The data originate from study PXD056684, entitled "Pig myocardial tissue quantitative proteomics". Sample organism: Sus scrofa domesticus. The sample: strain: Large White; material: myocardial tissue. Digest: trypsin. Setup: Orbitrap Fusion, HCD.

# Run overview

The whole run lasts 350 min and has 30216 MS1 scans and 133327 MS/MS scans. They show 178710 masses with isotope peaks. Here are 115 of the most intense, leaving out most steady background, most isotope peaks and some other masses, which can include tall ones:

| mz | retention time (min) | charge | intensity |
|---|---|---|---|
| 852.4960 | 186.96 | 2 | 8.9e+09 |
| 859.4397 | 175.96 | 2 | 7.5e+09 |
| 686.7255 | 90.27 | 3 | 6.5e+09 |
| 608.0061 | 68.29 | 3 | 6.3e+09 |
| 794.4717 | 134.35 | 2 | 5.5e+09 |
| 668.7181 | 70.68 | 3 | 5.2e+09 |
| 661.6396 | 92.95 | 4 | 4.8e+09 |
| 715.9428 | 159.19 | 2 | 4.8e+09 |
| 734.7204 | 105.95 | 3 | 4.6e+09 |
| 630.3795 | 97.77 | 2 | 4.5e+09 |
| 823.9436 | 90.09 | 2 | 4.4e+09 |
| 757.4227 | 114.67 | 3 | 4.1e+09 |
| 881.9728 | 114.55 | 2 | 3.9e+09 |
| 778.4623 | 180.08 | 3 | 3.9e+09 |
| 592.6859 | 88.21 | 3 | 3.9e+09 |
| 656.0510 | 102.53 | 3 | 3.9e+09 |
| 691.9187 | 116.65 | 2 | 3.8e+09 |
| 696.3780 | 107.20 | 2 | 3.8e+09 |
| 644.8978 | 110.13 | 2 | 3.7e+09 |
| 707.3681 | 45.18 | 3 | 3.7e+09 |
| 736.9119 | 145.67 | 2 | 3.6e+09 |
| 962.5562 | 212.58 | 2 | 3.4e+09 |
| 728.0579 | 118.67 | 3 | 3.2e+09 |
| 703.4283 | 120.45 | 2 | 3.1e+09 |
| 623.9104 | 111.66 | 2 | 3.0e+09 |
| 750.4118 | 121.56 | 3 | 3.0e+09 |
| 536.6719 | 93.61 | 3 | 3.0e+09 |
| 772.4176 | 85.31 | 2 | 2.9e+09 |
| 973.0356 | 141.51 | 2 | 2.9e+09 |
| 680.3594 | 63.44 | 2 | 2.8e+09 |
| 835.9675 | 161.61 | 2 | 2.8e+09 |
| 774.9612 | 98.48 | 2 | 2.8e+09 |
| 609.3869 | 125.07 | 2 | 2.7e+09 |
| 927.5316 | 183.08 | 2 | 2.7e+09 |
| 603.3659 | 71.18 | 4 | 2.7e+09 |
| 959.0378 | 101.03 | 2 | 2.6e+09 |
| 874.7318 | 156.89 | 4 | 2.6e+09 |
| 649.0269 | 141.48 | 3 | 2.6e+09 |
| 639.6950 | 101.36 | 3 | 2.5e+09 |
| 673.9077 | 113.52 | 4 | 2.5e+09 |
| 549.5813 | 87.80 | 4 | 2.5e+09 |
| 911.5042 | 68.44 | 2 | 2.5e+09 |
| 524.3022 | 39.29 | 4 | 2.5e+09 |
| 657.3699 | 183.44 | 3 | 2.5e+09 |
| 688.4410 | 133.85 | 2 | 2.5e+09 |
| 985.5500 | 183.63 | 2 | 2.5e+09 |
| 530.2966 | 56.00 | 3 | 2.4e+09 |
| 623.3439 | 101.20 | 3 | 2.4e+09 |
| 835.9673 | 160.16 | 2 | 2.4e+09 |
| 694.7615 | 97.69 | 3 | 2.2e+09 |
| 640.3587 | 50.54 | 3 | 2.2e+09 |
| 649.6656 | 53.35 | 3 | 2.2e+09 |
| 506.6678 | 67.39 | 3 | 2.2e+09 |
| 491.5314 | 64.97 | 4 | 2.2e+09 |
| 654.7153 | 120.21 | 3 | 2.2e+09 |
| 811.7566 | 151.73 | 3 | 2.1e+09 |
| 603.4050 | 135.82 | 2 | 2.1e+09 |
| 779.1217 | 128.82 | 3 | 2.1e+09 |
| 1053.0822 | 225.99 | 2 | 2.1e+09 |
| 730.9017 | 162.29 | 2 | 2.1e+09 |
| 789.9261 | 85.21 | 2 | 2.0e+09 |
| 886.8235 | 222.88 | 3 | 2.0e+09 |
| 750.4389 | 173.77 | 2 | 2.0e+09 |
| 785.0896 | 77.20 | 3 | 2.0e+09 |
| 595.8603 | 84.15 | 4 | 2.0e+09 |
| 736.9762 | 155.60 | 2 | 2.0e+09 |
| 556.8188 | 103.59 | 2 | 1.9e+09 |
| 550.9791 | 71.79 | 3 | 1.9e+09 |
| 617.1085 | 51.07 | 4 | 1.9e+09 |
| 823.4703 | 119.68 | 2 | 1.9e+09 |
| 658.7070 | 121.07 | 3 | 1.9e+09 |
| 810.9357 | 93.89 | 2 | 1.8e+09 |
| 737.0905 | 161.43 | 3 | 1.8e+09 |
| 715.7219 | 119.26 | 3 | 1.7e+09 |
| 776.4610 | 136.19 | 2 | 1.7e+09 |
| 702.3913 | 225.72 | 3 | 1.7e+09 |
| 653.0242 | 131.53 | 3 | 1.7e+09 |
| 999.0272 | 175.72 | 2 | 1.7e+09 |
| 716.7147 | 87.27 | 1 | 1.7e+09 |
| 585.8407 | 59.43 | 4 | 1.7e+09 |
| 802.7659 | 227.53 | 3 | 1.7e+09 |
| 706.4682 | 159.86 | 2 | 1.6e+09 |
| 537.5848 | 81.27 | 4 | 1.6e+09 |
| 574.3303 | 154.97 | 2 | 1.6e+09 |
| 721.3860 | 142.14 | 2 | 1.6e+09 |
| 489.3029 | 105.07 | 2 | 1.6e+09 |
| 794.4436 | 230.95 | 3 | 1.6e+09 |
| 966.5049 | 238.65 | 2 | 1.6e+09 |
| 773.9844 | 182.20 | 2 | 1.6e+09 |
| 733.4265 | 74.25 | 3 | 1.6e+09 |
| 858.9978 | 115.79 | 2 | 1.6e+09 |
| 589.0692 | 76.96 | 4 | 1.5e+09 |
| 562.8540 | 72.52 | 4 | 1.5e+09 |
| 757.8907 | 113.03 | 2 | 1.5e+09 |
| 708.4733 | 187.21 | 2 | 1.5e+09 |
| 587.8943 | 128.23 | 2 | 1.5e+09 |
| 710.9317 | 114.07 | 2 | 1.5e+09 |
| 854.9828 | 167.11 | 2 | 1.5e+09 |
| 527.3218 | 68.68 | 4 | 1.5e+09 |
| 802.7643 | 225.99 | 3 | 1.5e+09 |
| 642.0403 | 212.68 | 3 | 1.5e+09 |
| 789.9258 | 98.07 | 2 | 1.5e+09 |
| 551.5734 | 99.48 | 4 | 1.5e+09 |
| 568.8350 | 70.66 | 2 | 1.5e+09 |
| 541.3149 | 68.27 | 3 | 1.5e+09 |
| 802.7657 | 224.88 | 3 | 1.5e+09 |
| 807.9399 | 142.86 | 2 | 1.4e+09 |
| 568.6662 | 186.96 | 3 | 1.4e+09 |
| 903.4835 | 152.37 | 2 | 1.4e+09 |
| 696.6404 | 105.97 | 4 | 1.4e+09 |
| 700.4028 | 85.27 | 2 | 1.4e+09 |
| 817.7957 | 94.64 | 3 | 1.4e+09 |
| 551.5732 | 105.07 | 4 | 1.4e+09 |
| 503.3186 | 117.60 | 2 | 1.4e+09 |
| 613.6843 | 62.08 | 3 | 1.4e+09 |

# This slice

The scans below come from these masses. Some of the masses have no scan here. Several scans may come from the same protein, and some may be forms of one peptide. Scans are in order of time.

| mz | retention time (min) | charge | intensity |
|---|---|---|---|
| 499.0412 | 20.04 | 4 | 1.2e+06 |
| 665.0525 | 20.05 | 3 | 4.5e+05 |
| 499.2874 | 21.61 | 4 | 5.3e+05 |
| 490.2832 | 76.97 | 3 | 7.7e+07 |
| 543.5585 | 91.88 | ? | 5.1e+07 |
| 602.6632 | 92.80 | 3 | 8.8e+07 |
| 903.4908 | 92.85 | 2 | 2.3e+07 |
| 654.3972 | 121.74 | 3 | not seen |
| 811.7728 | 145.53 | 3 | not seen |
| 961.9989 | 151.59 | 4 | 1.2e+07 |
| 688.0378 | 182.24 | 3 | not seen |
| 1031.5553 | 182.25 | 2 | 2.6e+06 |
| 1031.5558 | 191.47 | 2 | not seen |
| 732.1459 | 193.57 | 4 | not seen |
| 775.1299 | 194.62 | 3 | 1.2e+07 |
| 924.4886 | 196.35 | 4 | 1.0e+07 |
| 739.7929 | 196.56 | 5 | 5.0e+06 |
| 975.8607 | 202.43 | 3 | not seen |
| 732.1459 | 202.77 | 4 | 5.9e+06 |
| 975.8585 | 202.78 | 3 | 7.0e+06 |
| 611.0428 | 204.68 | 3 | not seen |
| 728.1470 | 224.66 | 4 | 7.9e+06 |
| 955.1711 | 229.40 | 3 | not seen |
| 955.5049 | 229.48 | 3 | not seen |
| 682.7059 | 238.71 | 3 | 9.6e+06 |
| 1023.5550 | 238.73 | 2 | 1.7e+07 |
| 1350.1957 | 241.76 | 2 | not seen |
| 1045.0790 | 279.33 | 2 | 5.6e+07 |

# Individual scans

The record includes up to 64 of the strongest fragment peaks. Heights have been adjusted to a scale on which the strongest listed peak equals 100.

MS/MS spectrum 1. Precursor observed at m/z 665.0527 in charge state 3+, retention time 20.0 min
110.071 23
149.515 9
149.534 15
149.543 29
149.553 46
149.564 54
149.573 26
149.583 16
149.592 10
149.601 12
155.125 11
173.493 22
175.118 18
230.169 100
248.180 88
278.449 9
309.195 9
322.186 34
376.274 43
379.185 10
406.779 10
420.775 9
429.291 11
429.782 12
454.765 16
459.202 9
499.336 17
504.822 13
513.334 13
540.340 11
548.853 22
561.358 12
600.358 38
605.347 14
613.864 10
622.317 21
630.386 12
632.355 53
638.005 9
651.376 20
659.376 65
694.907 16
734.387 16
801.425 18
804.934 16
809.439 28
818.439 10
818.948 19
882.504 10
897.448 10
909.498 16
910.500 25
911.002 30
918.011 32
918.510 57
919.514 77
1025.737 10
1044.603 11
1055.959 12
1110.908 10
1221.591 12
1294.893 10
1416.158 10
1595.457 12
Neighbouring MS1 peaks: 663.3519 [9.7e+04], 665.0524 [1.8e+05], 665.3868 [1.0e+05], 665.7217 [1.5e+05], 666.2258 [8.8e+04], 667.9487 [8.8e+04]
Fragment ions: {"376.274": "y1+ +K(+229.16)", "605.347": "y3+ +ND", "734.387": "y4+ +E", "897.448": "y5+ +Y", "429.291": "b3++ +(+229.16)-RK(+229.16)N", "513.334": "b5++ +PA", "548.853": "b6++ +A", "630.386": "b7++ +Y", "694.907": "b8++ +E", "809.439": "b10++ +ND", "420.775": "b3-NH3++", "504.822": "b5-NH3++", "540.340": "b6-NH3++", "659.376": "p-NH3+++", "230.169": "tag ion"}
Call: (+229.16)-RK(+229.16)NPAAYENDK(+229.16)
Assignment confidence: almost certain
From: Cytochrome b-c1 complex subunit 8 (UQCRQ, A0A8D0SHY6)

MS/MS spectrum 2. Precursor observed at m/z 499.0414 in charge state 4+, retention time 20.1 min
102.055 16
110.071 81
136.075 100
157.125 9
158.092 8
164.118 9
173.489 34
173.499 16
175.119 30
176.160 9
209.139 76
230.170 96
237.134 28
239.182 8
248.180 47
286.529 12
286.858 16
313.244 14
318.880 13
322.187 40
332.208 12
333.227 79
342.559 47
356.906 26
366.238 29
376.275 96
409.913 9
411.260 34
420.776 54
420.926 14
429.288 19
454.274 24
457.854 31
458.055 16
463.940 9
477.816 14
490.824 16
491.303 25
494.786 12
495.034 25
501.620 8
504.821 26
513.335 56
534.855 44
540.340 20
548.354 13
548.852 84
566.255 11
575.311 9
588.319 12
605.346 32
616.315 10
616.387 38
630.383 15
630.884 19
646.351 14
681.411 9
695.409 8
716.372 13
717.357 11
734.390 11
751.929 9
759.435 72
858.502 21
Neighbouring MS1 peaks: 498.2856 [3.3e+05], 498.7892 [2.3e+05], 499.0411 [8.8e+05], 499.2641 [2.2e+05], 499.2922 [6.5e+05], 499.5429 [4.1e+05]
Same neutral mass as scan 1, at another charge and at about the same time. Recurring here: that scan's b3++, b5++, b6++, b7++, y1+, y3+ and y4+.
Fragment ions: {"376.275": "y1+ +K(+229.16)", "491.303": "y2+ +D", "605.346": "y3+ +N", "734.390": "y4+ +E", "429.288": "b3++ +(+229.16)-RK(+229.16)N", "286.529": "b3+++", "477.816": "b4++ +P", "318.880": "b4+++", "513.335": "b5++ +A", "342.559": "b5+++", "548.852": "b6++ +A", "366.238": "b6+++", "630.383": "b7++ +Y", "751.929": "b9++ +EN", "501.620": "b9+++", "588.319": "y3-NH3+", "716.372": "y4-H2O+", "717.357": "y4-NH3+", "420.776": "b3-NH3++", "504.821": "b5-NH3++", "540.340": "b6-NH3++", "494.786": "p-NH3++++", "102.055": "imm(E)", "136.075": "imm(Y)", "230.170": "tag ion", "495.034": "p-NH3++++ iso1", "630.884": "b7++ iso1"}
Call: (+229.16)-RK(+229.16)NPAAYENDK(+229.16)
Assignment confidence: almost certain
From: Cytochrome b-c1 complex subunit 8 (UQCRQ, A0A8D0SHY6)

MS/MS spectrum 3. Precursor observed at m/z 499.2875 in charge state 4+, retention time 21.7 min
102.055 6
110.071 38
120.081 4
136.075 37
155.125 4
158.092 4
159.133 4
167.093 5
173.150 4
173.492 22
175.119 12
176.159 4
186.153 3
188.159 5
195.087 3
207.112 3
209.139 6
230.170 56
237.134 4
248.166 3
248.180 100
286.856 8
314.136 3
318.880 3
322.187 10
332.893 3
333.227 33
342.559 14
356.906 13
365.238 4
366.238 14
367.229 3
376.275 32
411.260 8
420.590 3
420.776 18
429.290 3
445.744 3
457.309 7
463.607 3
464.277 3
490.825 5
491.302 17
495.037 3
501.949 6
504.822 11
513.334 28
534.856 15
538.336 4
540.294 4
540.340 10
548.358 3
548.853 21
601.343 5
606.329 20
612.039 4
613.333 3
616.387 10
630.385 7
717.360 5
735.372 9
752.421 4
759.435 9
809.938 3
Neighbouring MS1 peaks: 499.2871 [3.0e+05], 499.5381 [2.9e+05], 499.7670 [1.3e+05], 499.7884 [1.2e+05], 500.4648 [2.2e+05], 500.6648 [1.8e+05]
Compared with scan 2, this peptide measures about 0.98 Da heavier. The peaks in common include scan 2's b4+++, b5++, b5+++, b6++, b6+++, b7++, y1+ and y2+. Shifted by that mass, divided by the ion's charge: scan 2's b9++ to 752.421, b9+++ to 501.949, y3+ to 606.329, y4+ to 735.372.
Fragment ions: {"376.275": "y1+ +K(+229.16)", "491.302": "y2+ +D", "606.329": "y3+ +N(+0.98)", "735.372": "y4+ +E", "429.290": "b3++ +(+229.16)-RK(+229.16)N", "318.880": "b4+++ +P", "513.334": "b5++ +A", "342.559": "b5+++", "548.853": "b6++ +A", "366.238": "b6+++", "630.385": "b7++ +Y", "420.590": "b7+++", "463.607": "b8+++ +E", "752.421": "b9++ +N(+0.98)", "501.949": "b9+++", "809.938": "b10++ +D", "540.294": "b10+++", "717.360": "y4-H2O+", "420.776": "b3-NH3++", "504.822": "b5-NH3++", "540.340": "b6-NH3++", "102.055": "imm(E)", "136.075": "imm(Y)", "230.170": "tag ion"}
Call: (+229.16)-RK(+229.16)NPAAYEN(+0.98)DK(+229.16)
Assignment confidence: almost certain
From: Cytochrome b-c1 complex subunit 8 (UQCRQ, A0A8D0SHY6)

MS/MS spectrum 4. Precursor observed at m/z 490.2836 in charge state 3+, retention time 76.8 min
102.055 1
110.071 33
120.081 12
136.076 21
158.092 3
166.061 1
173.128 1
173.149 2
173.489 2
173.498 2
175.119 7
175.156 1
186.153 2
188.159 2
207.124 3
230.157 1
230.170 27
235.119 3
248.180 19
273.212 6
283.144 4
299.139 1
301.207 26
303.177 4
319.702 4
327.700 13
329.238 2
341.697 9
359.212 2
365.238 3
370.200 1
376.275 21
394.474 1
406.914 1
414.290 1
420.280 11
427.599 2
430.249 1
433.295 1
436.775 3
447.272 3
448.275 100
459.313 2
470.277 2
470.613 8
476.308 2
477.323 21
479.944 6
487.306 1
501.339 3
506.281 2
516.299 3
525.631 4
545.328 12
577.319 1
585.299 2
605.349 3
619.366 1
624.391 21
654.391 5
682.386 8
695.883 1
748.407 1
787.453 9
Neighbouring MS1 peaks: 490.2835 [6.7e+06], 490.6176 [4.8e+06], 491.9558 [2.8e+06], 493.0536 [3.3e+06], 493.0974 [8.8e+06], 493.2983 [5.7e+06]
Fragment ions: {"376.275": "y1+ +K(+229.16)", "477.323": "y2+ +T", "624.391": "y3+ +F", "787.453": "y4+ +Y", "301.207": "b1+ +(+229.16)-A", "448.275": "b2+ +F", "545.328": "b3+ +P", "682.386": "b4+ +H", "341.697": "b4++", "459.313": "y2-H2O+", "230.157": "y2-H2O++", "273.212": "a1+", "420.280": "a2+", "654.391": "a4+", "207.124": "internal PH-CO", "235.119": "internal PH", "110.071": "imm(H)", "120.081": "imm(F)", "136.076": "imm(Y)", "230.170": "tag ion"}
Call: (+229.16)-AFPHYFTK(+229.16)
Assignment confidence: almost certain
From: Cytochrome b-c1 complex subunit 8 (UQCRQ, A0A8D0SHY6)

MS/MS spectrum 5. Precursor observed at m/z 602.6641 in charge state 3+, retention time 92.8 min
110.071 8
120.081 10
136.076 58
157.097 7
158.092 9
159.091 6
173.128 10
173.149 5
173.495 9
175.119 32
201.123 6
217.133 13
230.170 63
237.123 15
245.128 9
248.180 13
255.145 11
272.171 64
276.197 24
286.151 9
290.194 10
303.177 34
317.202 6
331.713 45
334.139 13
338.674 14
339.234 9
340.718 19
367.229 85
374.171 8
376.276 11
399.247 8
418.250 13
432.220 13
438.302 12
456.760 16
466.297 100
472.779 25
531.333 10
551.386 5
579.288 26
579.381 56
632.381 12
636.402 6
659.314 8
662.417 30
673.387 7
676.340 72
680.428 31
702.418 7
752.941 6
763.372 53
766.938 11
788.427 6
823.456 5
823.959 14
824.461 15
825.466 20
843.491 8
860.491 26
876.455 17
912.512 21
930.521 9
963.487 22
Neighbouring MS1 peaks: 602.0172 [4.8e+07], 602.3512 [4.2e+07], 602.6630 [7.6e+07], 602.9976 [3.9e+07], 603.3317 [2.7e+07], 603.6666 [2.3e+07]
Fragment ions: {"175.119": "y1+ +R", "303.177": "y2+ +Q", "432.220": "y3+ +E", "579.288": "y4+ +F", "676.340": "y5+ +P", "338.674": "y5++", "763.372": "y6+ +S", "876.455": "y7+ +L", "963.487": "y8+ +S", "367.229": "b1+ +(+229.16)-H", "466.297": "b2+ +V", "579.381": "b3+ +I", "290.194": "b3++", "680.428": "b4+ +T", "340.718": "b4++", "843.491": "b5+ +Y", "930.521": "b6+ +S", "158.092": "y1-NH3+", "286.151": "y2-NH3+", "659.314": "y5-NH3+", "662.417": "b4-H2O+", "331.713": "b4-H2O++", "912.512": "b6-H2O+", "456.760": "b6-H2O++", "339.234": "a1+", "438.302": "a2+", "551.386": "a3+", "173.128": "internal SL-CO", "201.123": "internal SL", "217.133": "internal PF-CO", "245.128": "internal PF", "374.171": "internal PFE", "110.071": "imm(H)", "120.081": "imm(F)", "136.076": "imm(Y)", "230.170": "tag ion"}
Call: (+229.16)-HVITYSLSPFEQR
Assignment confidence: almost certain
From: Cytochrome b-c1 complex subunit 8 (UQCRQ, A0A8D0SHY6)

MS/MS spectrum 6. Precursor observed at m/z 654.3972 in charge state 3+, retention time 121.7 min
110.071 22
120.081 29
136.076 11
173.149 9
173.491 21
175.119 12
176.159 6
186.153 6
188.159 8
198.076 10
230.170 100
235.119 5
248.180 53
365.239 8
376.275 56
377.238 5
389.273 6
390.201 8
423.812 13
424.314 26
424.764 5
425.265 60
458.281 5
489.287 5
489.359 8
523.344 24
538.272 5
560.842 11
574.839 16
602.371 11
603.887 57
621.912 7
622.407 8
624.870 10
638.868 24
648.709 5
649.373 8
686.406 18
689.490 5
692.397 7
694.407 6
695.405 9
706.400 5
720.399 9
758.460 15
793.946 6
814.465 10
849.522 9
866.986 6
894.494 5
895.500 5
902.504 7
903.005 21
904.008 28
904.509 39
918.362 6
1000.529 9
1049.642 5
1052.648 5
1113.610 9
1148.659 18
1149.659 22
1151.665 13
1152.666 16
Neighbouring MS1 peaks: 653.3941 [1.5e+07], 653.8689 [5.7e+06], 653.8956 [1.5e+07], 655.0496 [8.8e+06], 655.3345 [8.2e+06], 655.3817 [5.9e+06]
Fragment ions: {"376.275": "y1+ +K(+229.16)", "377.238": "b1+ +(+229.16)-F", "849.522": "b3+ +K(+229.16)D", "425.265": "b3++", "120.081": "imm(F)", "230.170": "tag ion"}
Call: (+229.16)-FK(+229.16)DLEDK(+229.16)K(+229.16), carrying a sodium ion in place of a proton (+21.982 Da) at an undetermined site
Assignment confidence: highly likely
From: Ubiquitin carboxyl-terminal hydrolase (USP14, A0A8D0IZY6)

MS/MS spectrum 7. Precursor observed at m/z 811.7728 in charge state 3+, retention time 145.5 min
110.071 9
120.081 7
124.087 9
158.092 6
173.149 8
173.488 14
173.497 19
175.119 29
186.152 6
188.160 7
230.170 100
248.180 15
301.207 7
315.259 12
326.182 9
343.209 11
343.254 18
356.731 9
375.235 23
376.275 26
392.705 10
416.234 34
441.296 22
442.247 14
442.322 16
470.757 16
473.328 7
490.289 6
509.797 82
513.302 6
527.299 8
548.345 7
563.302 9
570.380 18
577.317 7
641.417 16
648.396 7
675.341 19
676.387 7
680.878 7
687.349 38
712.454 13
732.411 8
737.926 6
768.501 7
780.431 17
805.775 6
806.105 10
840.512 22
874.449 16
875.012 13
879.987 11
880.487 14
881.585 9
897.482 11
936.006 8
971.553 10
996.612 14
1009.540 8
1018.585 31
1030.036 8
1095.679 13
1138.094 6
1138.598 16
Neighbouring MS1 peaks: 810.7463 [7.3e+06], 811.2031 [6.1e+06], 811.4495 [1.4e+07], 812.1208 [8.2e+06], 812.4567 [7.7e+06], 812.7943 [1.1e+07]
Fragment ions: {"175.119": "y1+ +R", "375.235": "y3+ +LS", "675.341": "y6+ +QGD", "780.431": "y12++", "936.006": "y15++ +PVD", "1009.540": "y16++ +F", "301.207": "b1+ +(+229.16)-A", "416.234": "b2+ +D", "563.302": "b3+ +F", "874.449": "b6+ +PVD", "680.878": "b8++ +K(+229.16)E", "879.987": "b12++", "1030.036": "b15++ +QGD", "158.092": "y1-NH3+", "805.775": "p-H2O+++", "120.081": "imm(F)", "230.170": "tag ion", "806.105": "p-H2O+++ iso1", "880.487": "b12++ iso1"}
Call: (+229.16)-ADFPVDK(+229.16)ELGLDQGDLSR
Assignment confidence: highly likely
From: Protein disulfide-isomerase A2 (PDIA2, A0A4X1UN64)

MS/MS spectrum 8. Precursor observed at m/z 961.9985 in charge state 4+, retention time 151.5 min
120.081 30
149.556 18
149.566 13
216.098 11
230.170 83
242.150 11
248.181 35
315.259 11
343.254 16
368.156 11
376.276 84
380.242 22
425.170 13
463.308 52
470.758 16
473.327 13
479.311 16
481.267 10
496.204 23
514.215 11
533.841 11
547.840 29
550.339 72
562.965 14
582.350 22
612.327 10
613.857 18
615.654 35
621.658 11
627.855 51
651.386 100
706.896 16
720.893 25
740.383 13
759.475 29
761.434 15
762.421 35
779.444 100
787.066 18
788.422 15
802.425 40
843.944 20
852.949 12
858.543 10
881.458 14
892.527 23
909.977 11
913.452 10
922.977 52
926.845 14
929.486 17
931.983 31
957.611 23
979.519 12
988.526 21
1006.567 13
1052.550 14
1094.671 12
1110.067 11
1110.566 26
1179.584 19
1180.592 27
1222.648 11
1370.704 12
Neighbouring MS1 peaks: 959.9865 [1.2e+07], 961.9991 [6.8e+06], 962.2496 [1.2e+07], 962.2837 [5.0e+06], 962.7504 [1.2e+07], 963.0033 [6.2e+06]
Fragment ions: {"376.276": "y1+ +K(+229.16)", "463.308": "y2+ +S", "550.339": "y3+ +S", "651.386": "y4+ +T", "779.444": "y5+ +Q", "892.527": "y6+ +I", "1006.567": "y7+ +N", "1222.648": "y9+ +DT", "759.475": "b3+ +(+229.16)-K(+229.16)GD", "380.242": "b3++", "858.543": "b4+ +V", "957.611": "b5+ +V", "479.311": "b5++", "1094.671": "b6+ +H", "547.840": "b6++", "627.855": "b7++ +C(+57.02)", "720.893": "b8++ +W", "802.425": "b9++ +Y", "852.949": "b10++ +T", "881.458": "b11++ +G", "931.983": "b12++ +T", "621.658": "b12+++", "988.526": "b13++ +L", "1052.550": "b14++ +Q", "1110.067": "b15++ +D", "740.383": "b15+++", "913.452": "b20+++", "761.434": "y5-H2O+", "762.421": "y5-NH3+", "843.944": "b10-H2O++", "922.977": "b12-H2O++", "979.519": "b13-H2O++", "1180.592": "b17-NH3++", "216.098": "internal TN", "242.150": "internal LQ", "120.081": "imm(F)", "230.170": "tag ion", "1110.566": "b15++ iso1"}
Call: (+229.16)-K(+229.16)GDVVHC(+57.02)WYTGTLQDGTVFDTNIQTSSK(+229.16)
Assignment confidence: almost certain
From: peptidylprolyl isomerase (FKBP3, A0A8D1UXN8)

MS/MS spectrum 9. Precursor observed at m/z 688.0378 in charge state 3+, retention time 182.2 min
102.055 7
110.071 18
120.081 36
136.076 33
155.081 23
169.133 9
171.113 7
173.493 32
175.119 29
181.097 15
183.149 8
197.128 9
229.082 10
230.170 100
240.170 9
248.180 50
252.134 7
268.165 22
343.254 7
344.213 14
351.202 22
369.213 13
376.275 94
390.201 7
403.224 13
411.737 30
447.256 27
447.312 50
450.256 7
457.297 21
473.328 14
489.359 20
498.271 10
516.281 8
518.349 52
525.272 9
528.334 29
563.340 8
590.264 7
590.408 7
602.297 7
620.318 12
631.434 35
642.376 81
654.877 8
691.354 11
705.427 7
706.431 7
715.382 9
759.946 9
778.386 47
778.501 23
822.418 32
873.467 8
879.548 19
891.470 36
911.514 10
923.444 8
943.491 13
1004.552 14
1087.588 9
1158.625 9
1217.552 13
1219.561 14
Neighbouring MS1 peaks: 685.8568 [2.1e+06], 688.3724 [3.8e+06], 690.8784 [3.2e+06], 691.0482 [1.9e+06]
Fragment ions: {"175.119": "y1+ +R", "620.318": "y5+", "691.354": "y6+ +A", "778.386": "y7+ +S", "891.470": "y8+ +L", "1004.552": "y9+ +L", "344.213": "b1+ +(+229.16)-N", "457.297": "b2+ +I", "528.334": "b3+ +A", "642.376": "b4+ +N", "911.514": "b7+ +PTA", "873.467": "y8-H2O+", "1087.588": "y10-CH4SO+", "1158.625": "y11-CH4SO+", "230.170": "tag ion"}
Call: (+229.16)-NIANPTAM(+15.99)LLSASNMLR
Assignment confidence: almost certain
From: Isocitrate dehydrogenase [NAD] subunit, mitochondrial (A0A480P340)

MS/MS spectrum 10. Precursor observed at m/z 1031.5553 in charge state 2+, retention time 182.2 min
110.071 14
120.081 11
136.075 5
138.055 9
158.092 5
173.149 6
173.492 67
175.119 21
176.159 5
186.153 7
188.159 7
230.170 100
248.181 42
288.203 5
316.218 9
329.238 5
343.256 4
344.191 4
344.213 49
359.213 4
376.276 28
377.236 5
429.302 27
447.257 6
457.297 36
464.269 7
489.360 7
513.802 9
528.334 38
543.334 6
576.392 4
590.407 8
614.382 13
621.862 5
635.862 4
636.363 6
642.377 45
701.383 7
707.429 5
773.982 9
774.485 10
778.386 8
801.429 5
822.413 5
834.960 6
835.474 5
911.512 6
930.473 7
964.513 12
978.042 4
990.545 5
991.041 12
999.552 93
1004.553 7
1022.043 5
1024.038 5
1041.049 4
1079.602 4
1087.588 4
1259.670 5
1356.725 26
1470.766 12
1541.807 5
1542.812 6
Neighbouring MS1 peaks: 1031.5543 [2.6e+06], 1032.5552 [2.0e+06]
The same neutral mass as scan 9, at another charge and at about the same time. The peaks in common include scan 9's b1+, b2+, b3+, b4+, b7+, y1+, y7+ and y9+.
Fragment ions: {"175.119": "y1+ +R", "288.203": "y2+ +L", "778.386": "y7+", "1004.553": "y9+ +LL", "344.213": "b1+ +(+229.16)-N", "457.297": "b2+ +I", "528.334": "b3+ +A", "642.377": "b4+ +N", "911.512": "b7+ +PTA", "158.092": "y1-NH3+", "1087.588": "y10-CH4SO+", "1259.670": "y12-CH4SO+", "1356.725": "y13-CH4SO+", "1470.766": "y14-CH4SO+", "1541.807": "y15-CH4SO+", "316.218": "a1+", "429.302": "a2+", "614.382": "a4+", "999.552": "p-CH4SO++", "230.170": "tag ion", "1542.812": "y15-CH4SO+ iso1"}
Call: (+229.16)-NIANPTAM(+15.99)LLSASNMLR
Assignment confidence: almost certain
From: Isocitrate dehydrogenase [NAD] subunit, mitochondrial (A0A480P340)

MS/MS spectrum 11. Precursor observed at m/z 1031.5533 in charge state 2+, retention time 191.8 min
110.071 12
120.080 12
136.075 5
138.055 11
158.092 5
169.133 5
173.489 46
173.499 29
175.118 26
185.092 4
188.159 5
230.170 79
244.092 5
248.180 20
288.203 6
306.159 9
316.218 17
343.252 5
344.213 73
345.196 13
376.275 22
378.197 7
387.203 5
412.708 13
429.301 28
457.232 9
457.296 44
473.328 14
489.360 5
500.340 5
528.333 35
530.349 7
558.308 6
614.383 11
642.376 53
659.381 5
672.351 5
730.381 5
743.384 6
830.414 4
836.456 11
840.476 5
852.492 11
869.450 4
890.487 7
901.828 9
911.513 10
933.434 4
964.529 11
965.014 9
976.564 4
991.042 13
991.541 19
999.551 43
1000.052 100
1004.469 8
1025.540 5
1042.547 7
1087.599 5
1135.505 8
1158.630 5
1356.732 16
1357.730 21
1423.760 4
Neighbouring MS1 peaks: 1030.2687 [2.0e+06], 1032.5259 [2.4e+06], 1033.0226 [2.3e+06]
Same neutral mass as scan 9, at another charge, but 10 min later. A modification may sit on another residue here, which would move the fragments between the two sites. The peaks in common include that scan's b1+, b2+, b3+, b4+, b7+ and y1+.
Fragment ions: {"175.118": "y1+ +R", "288.203": "y2+ +L", "344.213": "b1+ +(+229.16)-N", "457.296": "b2+ +I", "528.333": "b3+ +A", "642.376": "b4+ +N", "840.476": "b6+ +PT", "911.513": "b7+ +A", "1042.547": "b8+ +M", "158.092": "y1-NH3+", "730.381": "y7-CH4SO+", "1158.630": "y11-CH4SO+", "1356.732": "y13-CH4SO+", "316.218": "a1+", "429.301": "a2+", "500.340": "a3+", "614.383": "a4+", "999.551": "p-CH4SO++", "230.170": "tag ion", "1000.052": "p-CH4SO++ iso1", "1357.730": "y13-CH4SO+ iso1"}
Call: (+229.16)-NIANPTAMLLSASNM(+15.99)LR
Assignment confidence: more likely than not
Alternative assignments: (+229.16)-NIANPTAM(+15.99)LLSASNMLR, less likely
From: Isocitrate dehydrogenase [NAD] subunit, mitochondrial (A0A480P340)

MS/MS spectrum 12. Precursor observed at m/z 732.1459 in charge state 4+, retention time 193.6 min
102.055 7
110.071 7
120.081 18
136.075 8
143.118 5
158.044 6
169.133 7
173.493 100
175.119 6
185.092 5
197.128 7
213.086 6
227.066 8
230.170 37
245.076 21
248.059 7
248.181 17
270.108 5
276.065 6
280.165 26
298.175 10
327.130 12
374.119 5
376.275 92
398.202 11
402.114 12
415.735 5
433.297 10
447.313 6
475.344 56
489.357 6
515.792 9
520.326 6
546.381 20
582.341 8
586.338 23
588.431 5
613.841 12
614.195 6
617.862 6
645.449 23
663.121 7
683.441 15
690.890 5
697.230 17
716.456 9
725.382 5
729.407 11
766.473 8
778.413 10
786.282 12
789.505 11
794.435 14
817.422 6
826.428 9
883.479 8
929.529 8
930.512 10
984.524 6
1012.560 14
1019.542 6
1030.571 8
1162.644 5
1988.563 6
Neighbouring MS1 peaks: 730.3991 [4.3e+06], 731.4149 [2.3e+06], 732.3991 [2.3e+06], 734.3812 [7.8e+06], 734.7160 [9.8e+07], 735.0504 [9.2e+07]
Fragment ions: {"376.275": "y1+ +K(+229.16)", "475.344": "y2+ +V", "546.381": "y3+ +A", "683.441": "y4+ +H", "613.841": "y9++", "826.428": "y14++", "586.338": "b4+", "929.529": "b7+ +FPV", "1030.571": "b8+ +T", "766.473": "y5-CH4SO+", "794.435": "y14-CH4SO++", "1012.560": "b8-H2O+", "270.108": "internal PGD", "280.165": "internal PVT-H2O", "298.175": "internal PVT", "327.130": "internal PGDG", "102.055": "imm(E)", "110.071": "imm(H)", "120.081": "imm(F)", "230.170": "tag ion"}
Call: (+229.16)-VEGAFPVTMLPGDGVGPELM(+15.99)HAVK(+229.16)
Assignment confidence: highly likely
From: Isocitrate dehydrogenase [NAD] subunit, mitochondrial (A0A480P340)

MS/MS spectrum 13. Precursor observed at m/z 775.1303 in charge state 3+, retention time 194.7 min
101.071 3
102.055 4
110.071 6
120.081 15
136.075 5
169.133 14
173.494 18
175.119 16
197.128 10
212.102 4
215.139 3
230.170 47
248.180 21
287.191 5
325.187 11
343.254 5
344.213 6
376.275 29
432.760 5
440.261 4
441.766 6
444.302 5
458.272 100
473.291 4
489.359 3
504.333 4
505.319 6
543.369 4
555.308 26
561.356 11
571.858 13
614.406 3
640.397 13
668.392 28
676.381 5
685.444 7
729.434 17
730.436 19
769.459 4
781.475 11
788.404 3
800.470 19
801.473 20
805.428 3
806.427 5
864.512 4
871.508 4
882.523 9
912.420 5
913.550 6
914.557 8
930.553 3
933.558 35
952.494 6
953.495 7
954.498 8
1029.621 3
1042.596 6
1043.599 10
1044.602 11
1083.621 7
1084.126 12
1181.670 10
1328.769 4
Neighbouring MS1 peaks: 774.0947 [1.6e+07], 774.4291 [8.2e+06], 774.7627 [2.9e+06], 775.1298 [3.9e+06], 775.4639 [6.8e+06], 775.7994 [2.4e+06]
Fragment ions: {"175.119": "y1+ +R", "458.272": "y4+ +PVS", "930.553": "y6+ +K(+229.16)D", "1029.621": "y7+ +V", "571.858": "y8++ +I", "1328.769": "y10+ +AD", "287.191": "b1+ +(+229.16)-G", "344.213": "b2+ +G", "555.308": "b4+ +PN", "668.392": "b5+ +I", "781.475": "b6+ +I", "882.523": "b7+ +T", "1181.670": "b10+ +LAD", "933.558": "b14++", "440.261": "y4-H2O+", "864.512": "b7-H2O+", "640.397": "a5+", "769.459": "p-NH3+++", "325.187": "internal PNI", "685.444": "internal DIVK(+229.16)", "230.170": "tag ion"}
Call: (+229.16)-GGPNIITLADIVK(+229.16)DPVSR
Assignment confidence: almost certain
From: Casein kinase II subunit alpha (CSNK2A1, A0A5G2R4G4)

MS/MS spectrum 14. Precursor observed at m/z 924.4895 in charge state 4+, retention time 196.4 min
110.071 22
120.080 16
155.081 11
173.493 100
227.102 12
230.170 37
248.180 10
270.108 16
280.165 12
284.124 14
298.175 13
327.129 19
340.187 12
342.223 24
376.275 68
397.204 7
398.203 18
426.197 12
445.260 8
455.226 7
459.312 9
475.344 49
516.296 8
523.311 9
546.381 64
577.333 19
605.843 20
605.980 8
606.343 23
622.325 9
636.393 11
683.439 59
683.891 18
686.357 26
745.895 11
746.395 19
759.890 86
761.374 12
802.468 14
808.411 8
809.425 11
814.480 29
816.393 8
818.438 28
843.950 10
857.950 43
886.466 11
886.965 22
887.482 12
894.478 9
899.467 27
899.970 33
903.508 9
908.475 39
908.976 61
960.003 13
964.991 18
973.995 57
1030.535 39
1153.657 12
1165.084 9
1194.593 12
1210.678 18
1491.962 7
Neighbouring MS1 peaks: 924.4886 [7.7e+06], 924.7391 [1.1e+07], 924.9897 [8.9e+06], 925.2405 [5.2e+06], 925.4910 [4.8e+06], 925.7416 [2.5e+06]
Against scan 12, this peptide measures about 769.37 Da heavier. The peaks in common include that scan's y1+, y2+, y3+ and y4+.
Fragment ions: {"376.275": "y1+ +K(+229.16)", "475.344": "y2+ +V", "546.381": "y3+ +A", "683.439": "y4+ +H", "342.223": "y4++", "814.480": "y5+ +M", "1153.657": "y8+ +PEL", "577.333": "y8++", "1210.678": "y9+ +G", "605.843": "y9++", "683.891": "y11++ +GV", "818.438": "y14++ +PGD", "445.260": "b2+ +(+229.16)-SQ", "516.296": "b3+ +A", "622.325": "b9++", "686.357": "b11++ +GA", "759.890": "b12++ +F", "808.411": "b13++ +P", "857.950": "b14++ +V", "908.475": "b15++ +T", "973.995": "b16++ +M", "1030.535": "b17++ +L", "1165.084": "b20++ +PGD", "899.467": "b15-H2O++", "964.991": "b16-H2O++", "155.081": "internal PG", "227.102": "internal PE", "270.108": "internal PGD", "280.165": "internal PVT-H2O", "284.124": "internal GPE", "298.175": "internal PVT", "327.129": "internal PGDG", "340.187": "internal PEL", "397.204": "internal GPEL", "426.197": "internal PGDGV", "110.071": "imm(H)", "120.080": "imm(F)", "230.170": "tag ion", "606.343": "y9++ iso1", "899.970": "b15-H2O++ iso1", "908.976": "b15++ iso1"}
Call: (+229.16)-SQAEDVRVEGAFPVTMLPGDGVGPELMHAVK(+229.16)
Assignment confidence: almost certain
From: Isocitrate dehydrogenase [NAD] subunit, mitochondrial (A0A480P340)

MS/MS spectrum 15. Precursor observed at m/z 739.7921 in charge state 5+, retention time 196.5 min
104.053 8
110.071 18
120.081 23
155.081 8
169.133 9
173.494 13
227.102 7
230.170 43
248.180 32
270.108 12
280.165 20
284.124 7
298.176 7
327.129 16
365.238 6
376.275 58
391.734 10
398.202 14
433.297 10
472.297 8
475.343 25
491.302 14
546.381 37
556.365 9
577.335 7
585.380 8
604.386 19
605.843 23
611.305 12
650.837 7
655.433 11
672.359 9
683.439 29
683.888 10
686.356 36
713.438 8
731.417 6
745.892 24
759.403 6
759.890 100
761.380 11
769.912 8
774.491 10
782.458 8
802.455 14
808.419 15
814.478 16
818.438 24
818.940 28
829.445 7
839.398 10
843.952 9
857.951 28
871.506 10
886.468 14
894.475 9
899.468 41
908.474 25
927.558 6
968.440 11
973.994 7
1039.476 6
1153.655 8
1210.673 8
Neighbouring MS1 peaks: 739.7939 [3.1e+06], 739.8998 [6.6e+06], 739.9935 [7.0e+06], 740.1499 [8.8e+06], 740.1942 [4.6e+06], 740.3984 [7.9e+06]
The same neutral mass as scan 14, at another charge and at about the same time. The peaks in common include that scan's y4+, y5+, y8+, y8++, y9+, y9++, y11++ and y14++.
Fragment ions: {"376.275": "y1+ +K(+229.16)", "475.343": "y2+ +V", "546.381": "y3+ +A", "683.439": "y4+ +H", "814.478": "y5+ +M", "927.558": "y6+ +L", "1153.655": "y8+ +PE", "577.335": "y8++", "1210.673": "y9+ +G", "605.843": "y9++", "683.888": "y11++ +GV", "769.912": "y13++ +GD", "818.438": "y14++ +P", "650.837": "b10++", "686.356": "b11++ +A", "759.890": "b12++ +F", "808.419": "b13++ +P", "857.951": "b14++ +V", "908.474": "b15++ +T", "973.994": "b16++ +M", "899.468": "b15-H2O++", "155.081": "internal PG", "227.102": "internal PE", "270.108": "internal PGD", "280.165": "internal PVT-H2O", "284.124": "internal GPE", "298.176": "internal PVT", "327.129": "internal PGDG", "104.053": "imm(M)", "110.071": "imm(H)", "120.081": "imm(F)", "230.170": "tag ion", "818.940": "y14++ iso1"}
Call: (+229.16)-SQAEDVRVEGAFPVTMLPGDGVGPELMHAVK(+229.16)
Assignment confidence: almost certain
From: Isocitrate dehydrogenase [NAD] subunit, mitochondrial (A0A480P340)
Likely co-fragmented peptide: (+229.16)-YMSPMEAQEFGILDK(+229.16) [z=3] - y2+ 491.302, y3+ 604.386, b3+ 611.305, y5+ 774.491, b5+ 839.398, b6+ 968.440, b7+ 1039.476

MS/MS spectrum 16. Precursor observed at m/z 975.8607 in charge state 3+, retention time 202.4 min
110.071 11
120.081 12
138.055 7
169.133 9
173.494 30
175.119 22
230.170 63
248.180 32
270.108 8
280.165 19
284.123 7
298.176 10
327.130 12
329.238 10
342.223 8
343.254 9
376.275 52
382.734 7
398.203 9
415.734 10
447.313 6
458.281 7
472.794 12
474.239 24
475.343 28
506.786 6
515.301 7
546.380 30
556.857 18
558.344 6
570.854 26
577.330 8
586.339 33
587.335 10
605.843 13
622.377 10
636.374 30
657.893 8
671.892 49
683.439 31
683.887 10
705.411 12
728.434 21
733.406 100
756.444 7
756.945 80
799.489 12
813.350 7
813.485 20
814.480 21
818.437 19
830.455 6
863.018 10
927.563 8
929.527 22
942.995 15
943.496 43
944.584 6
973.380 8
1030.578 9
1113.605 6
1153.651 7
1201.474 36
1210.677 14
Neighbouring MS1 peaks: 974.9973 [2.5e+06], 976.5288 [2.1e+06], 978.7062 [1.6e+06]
The same neutral mass as scan 12, at another charge, but 9 min later. A modification may sit on another residue here, which would move the fragments between the two sites. The peaks in common include that scan's b4+, b7+, b8+, y1+, y2+, y3+ and y4+.
Fragment ions: {"376.275": "y1+ +K(+229.16)", "475.343": "y2+ +V", "546.380": "y3+ +A", "683.439": "y4+ +H", "342.223": "y4++", "814.480": "y5+ +M", "927.563": "y6+ +L", "1153.651": "y8+ +PE", "577.330": "y8++", "1210.677": "y9+ +G", "605.843": "y9++", "683.887": "y11++ +GV", "818.437": "y14++ +PGD", "329.238": "b1+ +(+229.16)-V", "458.281": "b2+ +E", "515.301": "b3+ +G", "586.339": "b4+ +A", "733.406": "b5+ +F", "830.455": "b6+ +P", "929.527": "b7+ +V", "1030.578": "b8+ +T", "1113.605": "b9-CH4SO+", "558.344": "a4+", "705.411": "a5+", "270.108": "internal PGD", "280.165": "internal PVT-H2O", "284.123": "internal GPE", "298.176": "internal PVT", "327.130": "internal PGDG", "110.071": "imm(H)", "120.081": "imm(F)", "230.170": "tag ion"}
Call: (+229.16)-VEGAFPVTM(+15.99)LPGDGVGPELMHAVK(+229.16)
Assignment confidence: almost certain
From: Isocitrate dehydrogenase [NAD] subunit, mitochondrial (A0A480P340)
Likely co-fragmented peptide: (+229.16)-EDIK(+229.16)PVMALGIVPMC(+57.02)SYQMER [z=3] - y1+ 175.119, b2+ 474.239, y6+ 813.350, b4+ 944.584, y7+ 973.380, y9+ 1201.474

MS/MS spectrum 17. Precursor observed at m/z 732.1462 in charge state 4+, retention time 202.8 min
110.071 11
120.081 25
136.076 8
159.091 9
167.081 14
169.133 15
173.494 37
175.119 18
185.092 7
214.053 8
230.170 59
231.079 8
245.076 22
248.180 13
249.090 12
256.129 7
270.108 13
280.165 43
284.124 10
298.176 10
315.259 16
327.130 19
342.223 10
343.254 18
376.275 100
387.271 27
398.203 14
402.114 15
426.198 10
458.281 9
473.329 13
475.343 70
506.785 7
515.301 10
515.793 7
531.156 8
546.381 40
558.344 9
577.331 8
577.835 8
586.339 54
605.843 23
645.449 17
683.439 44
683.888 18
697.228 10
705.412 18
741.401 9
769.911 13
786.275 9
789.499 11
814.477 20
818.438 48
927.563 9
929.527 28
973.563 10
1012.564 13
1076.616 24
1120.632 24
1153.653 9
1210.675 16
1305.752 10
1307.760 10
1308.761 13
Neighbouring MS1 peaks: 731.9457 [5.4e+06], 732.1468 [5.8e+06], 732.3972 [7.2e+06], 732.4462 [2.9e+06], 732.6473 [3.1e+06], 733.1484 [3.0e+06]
The same precursor as scan 12, but 9 min later. A modification may sit on another residue here, which would move the fragments between the two sites. Shared peaks include scan 12's b4+, b7+, y1+, y2+, y3+ and y4+.
Fragment ions: {"376.275": "y1+ +K(+229.16)", "475.343": "y2+ +V", "546.381": "y3+ +A", "683.439": "y4+ +H", "342.223": "y4++", "814.477": "y5+ +M", "927.563": "y6+ +L", "1153.653": "y8+ +PE", "577.331": "y8++", "1210.675": "y9+ +G", "605.843": "y9++", "683.888": "y11++ +GV", "741.401": "y12++ +D", "769.911": "y13++ +G", "818.438": "y14++ +P", "458.281": "b2+ +(+229.16)-VE", "515.301": "b3+ +G", "586.339": "b4+ +A", "929.527": "b7+ +FPV", "1012.564": "b8-H2O+", "558.344": "a4+", "231.079": "internal TM(+15.99)-H2O", "249.090": "internal TM(+15.99)", "270.108": "internal PGD", "280.165": "internal PVT-H2O", "284.124": "internal GPE", "298.176": "internal PVT", "327.130": "internal PGDG", "426.198": "internal PGDGV", "110.071": "imm(H)", "120.081": "imm(F)", "230.170": "tag ion", "577.835": "y8++ iso1"}
Call: (+229.16)-VEGAFPVTM(+15.99)LPGDGVGPELMHAVK(+229.16)
Assignment confidence: almost certain
From: Isocitrate dehydrogenase [NAD] subunit, mitochondrial (A0A480P340)
Likely co-fragmented peptide: (+229.16)-IFGVTTLDIVR [z=2] - y1+ 175.119, y3+ 387.271, y9+ 973.563, b8+ 1076.616, y10+ 1120.632

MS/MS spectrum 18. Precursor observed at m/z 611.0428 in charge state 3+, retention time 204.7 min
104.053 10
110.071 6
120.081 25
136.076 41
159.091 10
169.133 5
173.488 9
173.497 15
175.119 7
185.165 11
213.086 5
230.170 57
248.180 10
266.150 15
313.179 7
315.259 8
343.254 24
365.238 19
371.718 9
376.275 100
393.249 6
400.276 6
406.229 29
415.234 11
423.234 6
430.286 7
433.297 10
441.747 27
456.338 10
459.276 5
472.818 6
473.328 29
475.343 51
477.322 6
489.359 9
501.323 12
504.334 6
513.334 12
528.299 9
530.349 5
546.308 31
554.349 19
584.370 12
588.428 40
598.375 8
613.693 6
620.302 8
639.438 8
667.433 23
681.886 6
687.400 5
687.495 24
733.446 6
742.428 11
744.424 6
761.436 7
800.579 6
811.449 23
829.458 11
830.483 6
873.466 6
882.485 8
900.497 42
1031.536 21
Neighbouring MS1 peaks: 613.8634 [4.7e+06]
Fragment ions: {"376.275": "y1+ +K(+229.16)", "475.343": "y2+ +V", "588.428": "y3+ +L", "687.495": "y4+ +V", "800.579": "y5+ +L", "459.276": "b2+ +(+229.16)-QT", "546.308": "b3+ +S", "742.428": "b5+ +PV", "829.458": "b6+ +S", "900.497": "b7+ +A", "1031.536": "b8+ +M", "528.299": "b3-H2O+", "811.449": "b6-H2O+", "882.485": "b7-H2O+", "415.234": "internal AMLV", "104.053": "imm(M)", "230.170": "tag ion"}
Call: (+229.16)-QTSPVSAMLVLVK(+229.16)
Assignment confidence: almost certain
From: EGF-containing fibulin-like extracellular matrix protein 1 (EFEMP1, A0A4X1WBU1)

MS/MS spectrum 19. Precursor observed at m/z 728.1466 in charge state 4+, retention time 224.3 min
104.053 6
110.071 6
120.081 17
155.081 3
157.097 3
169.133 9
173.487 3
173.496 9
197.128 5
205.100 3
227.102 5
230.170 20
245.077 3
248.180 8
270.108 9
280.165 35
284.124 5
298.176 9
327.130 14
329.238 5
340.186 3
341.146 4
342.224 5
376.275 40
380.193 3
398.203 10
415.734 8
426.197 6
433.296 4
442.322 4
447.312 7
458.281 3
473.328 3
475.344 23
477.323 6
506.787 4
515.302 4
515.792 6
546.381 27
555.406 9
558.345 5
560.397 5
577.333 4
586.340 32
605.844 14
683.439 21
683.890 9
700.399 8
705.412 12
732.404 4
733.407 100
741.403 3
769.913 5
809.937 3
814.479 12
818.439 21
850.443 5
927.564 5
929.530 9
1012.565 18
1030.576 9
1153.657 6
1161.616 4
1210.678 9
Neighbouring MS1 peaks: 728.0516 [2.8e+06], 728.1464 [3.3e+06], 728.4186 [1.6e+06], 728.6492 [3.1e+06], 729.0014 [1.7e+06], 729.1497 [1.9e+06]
Relative to scan 12, the neutral mass is about 16.00 Da lighter. Shared peaks include scan 12's b4+, b7+, b8+, y1+, y2+, y3+ and y4+. Moved by the same mass, divided by the ion's charge: scan 12's y9++ to 605.844, y14++ to 818.439.
Fragment ions: {"376.275": "y1+ +K(+229.16)", "475.344": "y2+ +V", "546.381": "y3+ +A", "683.439": "y4+ +H", "342.224": "y4++", "814.479": "y5+ +M", "927.564": "y6+ +L", "1153.657": "y8+ +PE", "577.333": "y8++", "1210.678": "y9+ +G", "605.844": "y9++", "683.890": "y11++ +GV", "741.403": "y12++ +D", "769.913": "y13++ +G", "818.439": "y14++ +P", "329.238": "b1+ +(+229.16)-V", "458.281": "b2+ +E", "515.302": "b3+ +G", "586.340": "b4+ +A", "733.407": "b5+ +F", "929.530": "b7+ +PV", "1030.576": "b8+ +T", "1161.616": "b9+ +M", "732.404": "y12-H2O++", "1012.565": "b8-H2O+", "558.345": "a4+", "705.412": "a5+", "155.081": "internal PG", "157.097": "internal GV", "169.133": "internal PV-CO", "197.128": "internal PV", "227.102": "internal PE", "270.108": "internal PGD", "280.165": "internal PVT-H2O", "284.124": "internal GPE", "298.176": "internal PVT", "327.130": "internal PGDG", "340.186": "internal PEL", "426.197": "internal PGDGV", "104.053": "imm(M)", "110.071": "imm(H)", "120.081": "imm(F)", "230.170": "tag ion"}
Call: (+229.16)-VEGAFPVTMLPGDGVGPELMHAVK(+229.16)
Assignment confidence: almost certain
From: Isocitrate dehydrogenase [NAD] subunit, mitochondrial (A0A480P340)

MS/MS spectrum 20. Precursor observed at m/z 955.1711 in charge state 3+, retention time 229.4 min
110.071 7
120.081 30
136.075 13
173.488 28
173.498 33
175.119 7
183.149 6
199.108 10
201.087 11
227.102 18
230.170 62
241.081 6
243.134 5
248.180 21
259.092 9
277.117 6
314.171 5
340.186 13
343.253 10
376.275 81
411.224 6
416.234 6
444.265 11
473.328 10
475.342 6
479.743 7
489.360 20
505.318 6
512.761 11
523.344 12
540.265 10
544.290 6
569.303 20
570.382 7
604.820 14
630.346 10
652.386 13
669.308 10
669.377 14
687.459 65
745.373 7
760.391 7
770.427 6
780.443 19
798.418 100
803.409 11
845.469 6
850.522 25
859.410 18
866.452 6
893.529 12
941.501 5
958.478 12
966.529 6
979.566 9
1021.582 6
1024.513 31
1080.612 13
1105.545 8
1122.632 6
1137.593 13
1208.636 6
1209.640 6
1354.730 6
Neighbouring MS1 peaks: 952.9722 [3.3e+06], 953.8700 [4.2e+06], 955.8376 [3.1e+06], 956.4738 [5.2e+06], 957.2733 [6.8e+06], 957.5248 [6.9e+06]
Fragment ions: {"376.275": "y1+ +K(+229.16)", "489.360": "y2+ +L", "687.459": "y4+ +PT", "850.522": "y5+ +Y", "979.566": "y6+ +E", "1080.612": "y7+ +T", "444.265": "b2+ +(+229.16)-VD", "669.377": "b5+ +GPA", "798.418": "b6+ +E", "1024.513": "b8+ +PE", "1137.593": "b9+ +L", "1208.636": "b10+ +A", "770.427": "a6+", "199.108": "internal PT", "201.087": "internal AE", "227.102": "internal EP", "241.081": "internal EE-H2O", "243.134": "internal EL", "259.092": "internal EE", "277.117": "internal EF", "314.171": "internal ELA", "340.186": "internal PEL", "411.224": "internal PELA", "540.265": "internal PELAE", "669.308": "internal PELAEE", "120.081": "imm(F)", "136.075": "imm(Y)", "230.170": "tag ion", "1209.640": "b10+ iso1"}
Call: (+229.16)-VDGPAEPELAEEFAVTEYPTLK(+229.16)
Assignment confidence: almost certain
From: Protein disulfide-isomerase A2 (PDIA2, A0A4X1UN64)
Likely co-fragmented peptide: (+229.16)-ADGANSNVFSM(+15.99)FEQTQIQEFK(+229.16) [z=3] - b2+ 416.234, y2+ 523.344, b4+ 544.290, y3+ 652.386, y4+ 780.443, b7+ 859.410, y5+ 893.529, b8+ 958.478, y6+ 1021.582, b9+ 1105.545, y7+ 1122.632

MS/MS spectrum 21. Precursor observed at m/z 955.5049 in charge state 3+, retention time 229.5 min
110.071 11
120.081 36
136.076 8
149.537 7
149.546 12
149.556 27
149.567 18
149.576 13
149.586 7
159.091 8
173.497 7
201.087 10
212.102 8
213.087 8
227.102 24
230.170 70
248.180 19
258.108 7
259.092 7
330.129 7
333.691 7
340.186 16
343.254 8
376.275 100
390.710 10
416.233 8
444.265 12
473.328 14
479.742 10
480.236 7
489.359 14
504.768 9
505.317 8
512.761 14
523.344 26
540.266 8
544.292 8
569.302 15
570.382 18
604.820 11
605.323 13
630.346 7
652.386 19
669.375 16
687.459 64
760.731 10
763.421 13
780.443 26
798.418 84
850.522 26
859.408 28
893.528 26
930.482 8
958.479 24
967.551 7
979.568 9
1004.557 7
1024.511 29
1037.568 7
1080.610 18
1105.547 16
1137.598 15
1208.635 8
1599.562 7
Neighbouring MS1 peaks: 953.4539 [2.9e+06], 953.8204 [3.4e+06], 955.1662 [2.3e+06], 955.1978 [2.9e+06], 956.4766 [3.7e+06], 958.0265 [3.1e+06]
Fragment ions: {"376.275": "y1+ +K(+229.16)", "489.359": "y2+ +L", "687.459": "y4+ +PT", "850.522": "y5+ +Y", "979.568": "y6+ +E", "1080.610": "y7+ +T", "444.265": "b2+ +(+229.16)-VD", "669.375": "b5+ +GPA", "798.418": "b6+ +E", "1024.511": "b8+ +PE", "1137.598": "b9+ +L", "1208.635": "b10+ +A", "330.129": "internal AEE", "340.186": "internal PEL", "540.266": "internal PELAE", "120.081": "imm(F)", "136.076": "imm(Y)", "230.170": "tag ion"}
Call: (+229.16)-VDGPAEPELAEEFAVTEYPTLK(+229.16) isolated at M+1
Assignment confidence: almost certain
From: Protein disulfide-isomerase A2 (PDIA2, A0A4X1UN64)

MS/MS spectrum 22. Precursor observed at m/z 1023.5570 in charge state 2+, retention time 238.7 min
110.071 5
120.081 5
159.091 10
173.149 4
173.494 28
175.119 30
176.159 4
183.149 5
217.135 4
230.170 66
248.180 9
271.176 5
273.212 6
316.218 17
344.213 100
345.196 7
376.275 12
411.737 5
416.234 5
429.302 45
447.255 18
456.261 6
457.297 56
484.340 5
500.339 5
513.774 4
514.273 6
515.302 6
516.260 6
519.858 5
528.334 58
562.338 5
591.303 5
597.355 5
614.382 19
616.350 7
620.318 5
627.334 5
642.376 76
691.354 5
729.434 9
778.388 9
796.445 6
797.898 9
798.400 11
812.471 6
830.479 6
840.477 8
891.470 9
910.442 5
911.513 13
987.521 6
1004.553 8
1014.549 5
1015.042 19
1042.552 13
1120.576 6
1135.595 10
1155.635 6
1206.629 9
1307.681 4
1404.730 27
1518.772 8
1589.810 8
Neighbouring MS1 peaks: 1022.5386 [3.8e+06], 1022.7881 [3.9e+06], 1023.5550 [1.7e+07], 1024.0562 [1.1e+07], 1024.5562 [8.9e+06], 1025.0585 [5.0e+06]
Relative to scan 9, this peptide measures about 15.99 Da lighter. Recurring here: scan 9's b4+, b7+, y1+, y5+, y6+, y7+, y8+ and y9+.
Fragment ions: {"175.119": "y1+ +R", "620.318": "y5+", "691.354": "y6+ +A", "778.388": "y7+ +S", "891.470": "y8+ +L", "1004.553": "y9+ +L", "1135.595": "y10+ +M", "1206.629": "y11+ +A", "1307.681": "y12+ +T", "1404.730": "y13+ +P", "1518.772": "y14+ +N", "1589.810": "y15+ +A", "344.213": "b1+ +(+229.16)-N", "457.297": "b2+ +I", "528.334": "b3+ +A", "642.376": "b4+ +N", "840.477": "b6+ +PT", "911.513": "b7+ +A", "1042.552": "b8+ +M", "1155.635": "b9+ +L", "271.176": "y2-NH3+", "516.260": "y4-NH3+", "987.521": "y9-NH3+", "316.218": "a1+", "429.302": "a2+", "500.339": "a3+", "614.382": "a4+", "1014.549": "p-H2O++", "1015.042": "p-NH3++", "230.170": "tag ion"}
Call: (+229.16)-NIANPTAMLLSASNMLR
Assignment confidence: almost certain
From: Isocitrate dehydrogenase [NAD] subunit, mitochondrial (A0A480P340)

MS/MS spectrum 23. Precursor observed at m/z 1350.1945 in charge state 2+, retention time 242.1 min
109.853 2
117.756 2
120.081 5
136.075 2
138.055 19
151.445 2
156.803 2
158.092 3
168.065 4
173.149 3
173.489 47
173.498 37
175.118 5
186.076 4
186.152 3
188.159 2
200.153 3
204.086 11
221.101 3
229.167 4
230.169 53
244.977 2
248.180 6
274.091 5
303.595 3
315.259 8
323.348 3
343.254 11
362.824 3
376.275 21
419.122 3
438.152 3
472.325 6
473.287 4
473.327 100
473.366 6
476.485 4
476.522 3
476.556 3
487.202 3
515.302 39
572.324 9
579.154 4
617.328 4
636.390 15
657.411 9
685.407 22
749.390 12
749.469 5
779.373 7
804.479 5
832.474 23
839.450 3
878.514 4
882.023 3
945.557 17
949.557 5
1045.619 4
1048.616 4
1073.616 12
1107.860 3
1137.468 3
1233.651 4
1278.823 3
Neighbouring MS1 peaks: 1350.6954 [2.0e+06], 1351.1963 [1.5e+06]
Fragment ions: {"376.275": "y1+ +K(+229.16)", "473.327": "y2+ +P", "636.390": "y3+ +Y", "749.469": "y4+ +L", "878.514": "y5+ +E", "949.557": "y6+ +A", "1048.616": "y7+ +V", "343.254": "b1+ +(+229.16)-L", "515.302": "b3+ +GD", "572.324": "b4+ +G", "685.407": "b5+ +L", "832.474": "b6+ +F", "945.557": "b7+ +L", "1073.616": "b8+ +Q", "1233.651": "b9+ +C(+57.02)", "315.259": "a1+", "657.411": "a5+", "804.479": "a6+", "1045.619": "a8+", "419.122": "internal C(+57.02)EE", "579.154": "internal C(+57.02)C(+57.02)EE", "120.081": "imm(F)", "136.075": "imm(Y)", "230.169": "tag ion"}
Call: (+229.16)-LGDGLFLQC(+57.02)C(+57.02)EEVAELYPK(+229.16)
Assignment confidence: almost certain
From: Isocitrate dehydrogenase [NAD] subunit, mitochondrial (A0A480P340)

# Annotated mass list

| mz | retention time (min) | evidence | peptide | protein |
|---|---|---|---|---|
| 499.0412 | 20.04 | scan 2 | (+229.16)-RK(+229.16)NPAAYENDK(+229.16) | UQCRQ |
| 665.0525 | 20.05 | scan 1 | (+229.16)-RK(+229.16)NPAAYENDK(+229.16) | UQCRQ |
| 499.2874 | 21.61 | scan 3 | (+229.16)-RK(+229.16)NPAAYEN(+0.98)DK(+229.16) | UQCRQ |
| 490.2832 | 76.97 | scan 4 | (+229.16)-AFPHYFTK(+229.16) | UQCRQ |
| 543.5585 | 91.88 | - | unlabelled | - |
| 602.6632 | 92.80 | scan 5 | (+229.16)-HVITYSLSPFEQR | UQCRQ |
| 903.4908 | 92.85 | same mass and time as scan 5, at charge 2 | (+229.16)-HVITYSLSPFEQR | UQCRQ |
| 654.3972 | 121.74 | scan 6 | (+229.16)-FK(+229.16)DLEDK(+229.16)K(+229.16), carrying a sodium ion in place of a proton (+21.982 Da) at an undetermined site | USP14 |
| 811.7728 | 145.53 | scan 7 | (+229.16)-ADFPVDK(+229.16)ELGLDQGDLSR | PDIA2 |
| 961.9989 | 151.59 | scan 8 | (+229.16)-K(+229.16)GDVVHC(+57.02)WYTGTLQDGTVFDTNIQTSSK(+229.16) | FKBP3 |
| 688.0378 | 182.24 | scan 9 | (+229.16)-NIANPTAM(+15.99)LLSASNMLR | Isocitrate dehydrogenase [NAD] subunit, mitochondrial (A0A480P340) |
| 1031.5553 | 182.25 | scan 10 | (+229.16)-NIANPTAM(+15.99)LLSASNMLR | Isocitrate dehydrogenase [NAD] subunit, mitochondrial (A0A480P340) |
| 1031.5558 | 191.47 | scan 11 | (+229.16)-NIANPTAMLLSASNM(+15.99)LR (site uncertain) | Isocitrate dehydrogenase [NAD] subunit, mitochondrial (A0A480P340) |
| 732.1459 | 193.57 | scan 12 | (+229.16)-VEGAFPVTMLPGDGVGPELM(+15.99)HAVK(+229.16) | Isocitrate dehydrogenase [NAD] subunit, mitochondrial (A0A480P340) |
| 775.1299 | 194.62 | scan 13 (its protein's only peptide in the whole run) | (+229.16)-GGPNIITLADIVK(+229.16)DPVSR | CSNK2A1 (rests on one peptide) |
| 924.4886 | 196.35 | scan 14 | (+229.16)-SQAEDVRVEGAFPVTMLPGDGVGPELMHAVK(+229.16) | Isocitrate dehydrogenase [NAD] subunit, mitochondrial (A0A480P340) |
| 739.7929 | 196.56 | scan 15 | (+229.16)-SQAEDVRVEGAFPVTMLPGDGVGPELMHAVK(+229.16) | Isocitrate dehydrogenase [NAD] subunit, mitochondrial (A0A480P340) |
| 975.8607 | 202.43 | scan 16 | (+229.16)-VEGAFPVTM(+15.99)LPGDGVGPELMHAVK(+229.16) | Isocitrate dehydrogenase [NAD] subunit, mitochondrial (A0A480P340) |
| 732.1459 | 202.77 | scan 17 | (+229.16)-VEGAFPVTM(+15.99)LPGDGVGPELMHAVK(+229.16) | Isocitrate dehydrogenase [NAD] subunit, mitochondrial (A0A480P340) |
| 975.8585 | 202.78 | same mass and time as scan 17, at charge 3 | (+229.16)-VEGAFPVTM(+15.99)LPGDGVGPELMHAVK(+229.16) | Isocitrate dehydrogenase [NAD] subunit, mitochondrial (A0A480P340) |
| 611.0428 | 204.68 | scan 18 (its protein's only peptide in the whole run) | (+229.16)-QTSPVSAMLVLVK(+229.16) | EFEMP1 (rests on one peptide) |
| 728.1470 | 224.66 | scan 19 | (+229.16)-VEGAFPVTMLPGDGVGPELMHAVK(+229.16) | Isocitrate dehydrogenase [NAD] subunit, mitochondrial (A0A480P340) |
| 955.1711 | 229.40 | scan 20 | (+229.16)-VDGPAEPELAEEFAVTEYPTLK(+229.16) | PDIA2 |
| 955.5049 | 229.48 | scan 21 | (+229.16)-VDGPAEPELAEEFAVTEYPTLK(+229.16) isolated at M+1 | PDIA2 |
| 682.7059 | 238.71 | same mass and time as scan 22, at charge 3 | (+229.16)-NIANPTAMLLSASNMLR | Isocitrate dehydrogenase [NAD] subunit, mitochondrial (A0A480P340) |
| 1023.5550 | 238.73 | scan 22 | (+229.16)-NIANPTAMLLSASNMLR | Isocitrate dehydrogenase [NAD] subunit, mitochondrial (A0A480P340) |
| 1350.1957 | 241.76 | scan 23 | (+229.16)-LGDGLFLQC(+57.02)C(+57.02)EEVAELYPK(+229.16) | Isocitrate dehydrogenase [NAD] subunit, mitochondrial (A0A480P340) |
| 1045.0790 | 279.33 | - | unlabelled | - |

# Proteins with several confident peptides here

- Scans 1, 2, 3, 4 and 5: 3 peptides of Cytochrome b-c1 complex subunit 8 (UQCRQ, A0A8D0SHY6). These scans cover residues 13-33 and 72-82 of its 82 residues.
- Scans 7, 20 and 21: 2 peptides of Protein disulfide-isomerase A2 (PDIA2, A0A4X1UN64). These scans cover residues 107-128 and 239-256 of its 587 residues.
- Scans 9, 10, 11, 12, 14, 15, 16, 17, 19, 22 and 23: 4 peptides of Isocitrate dehydrogenase [NAD] subunit, mitochondrial (A0A480P340). These scans cover residues 38-68, 224-242 and 318-334 of its 385 residues.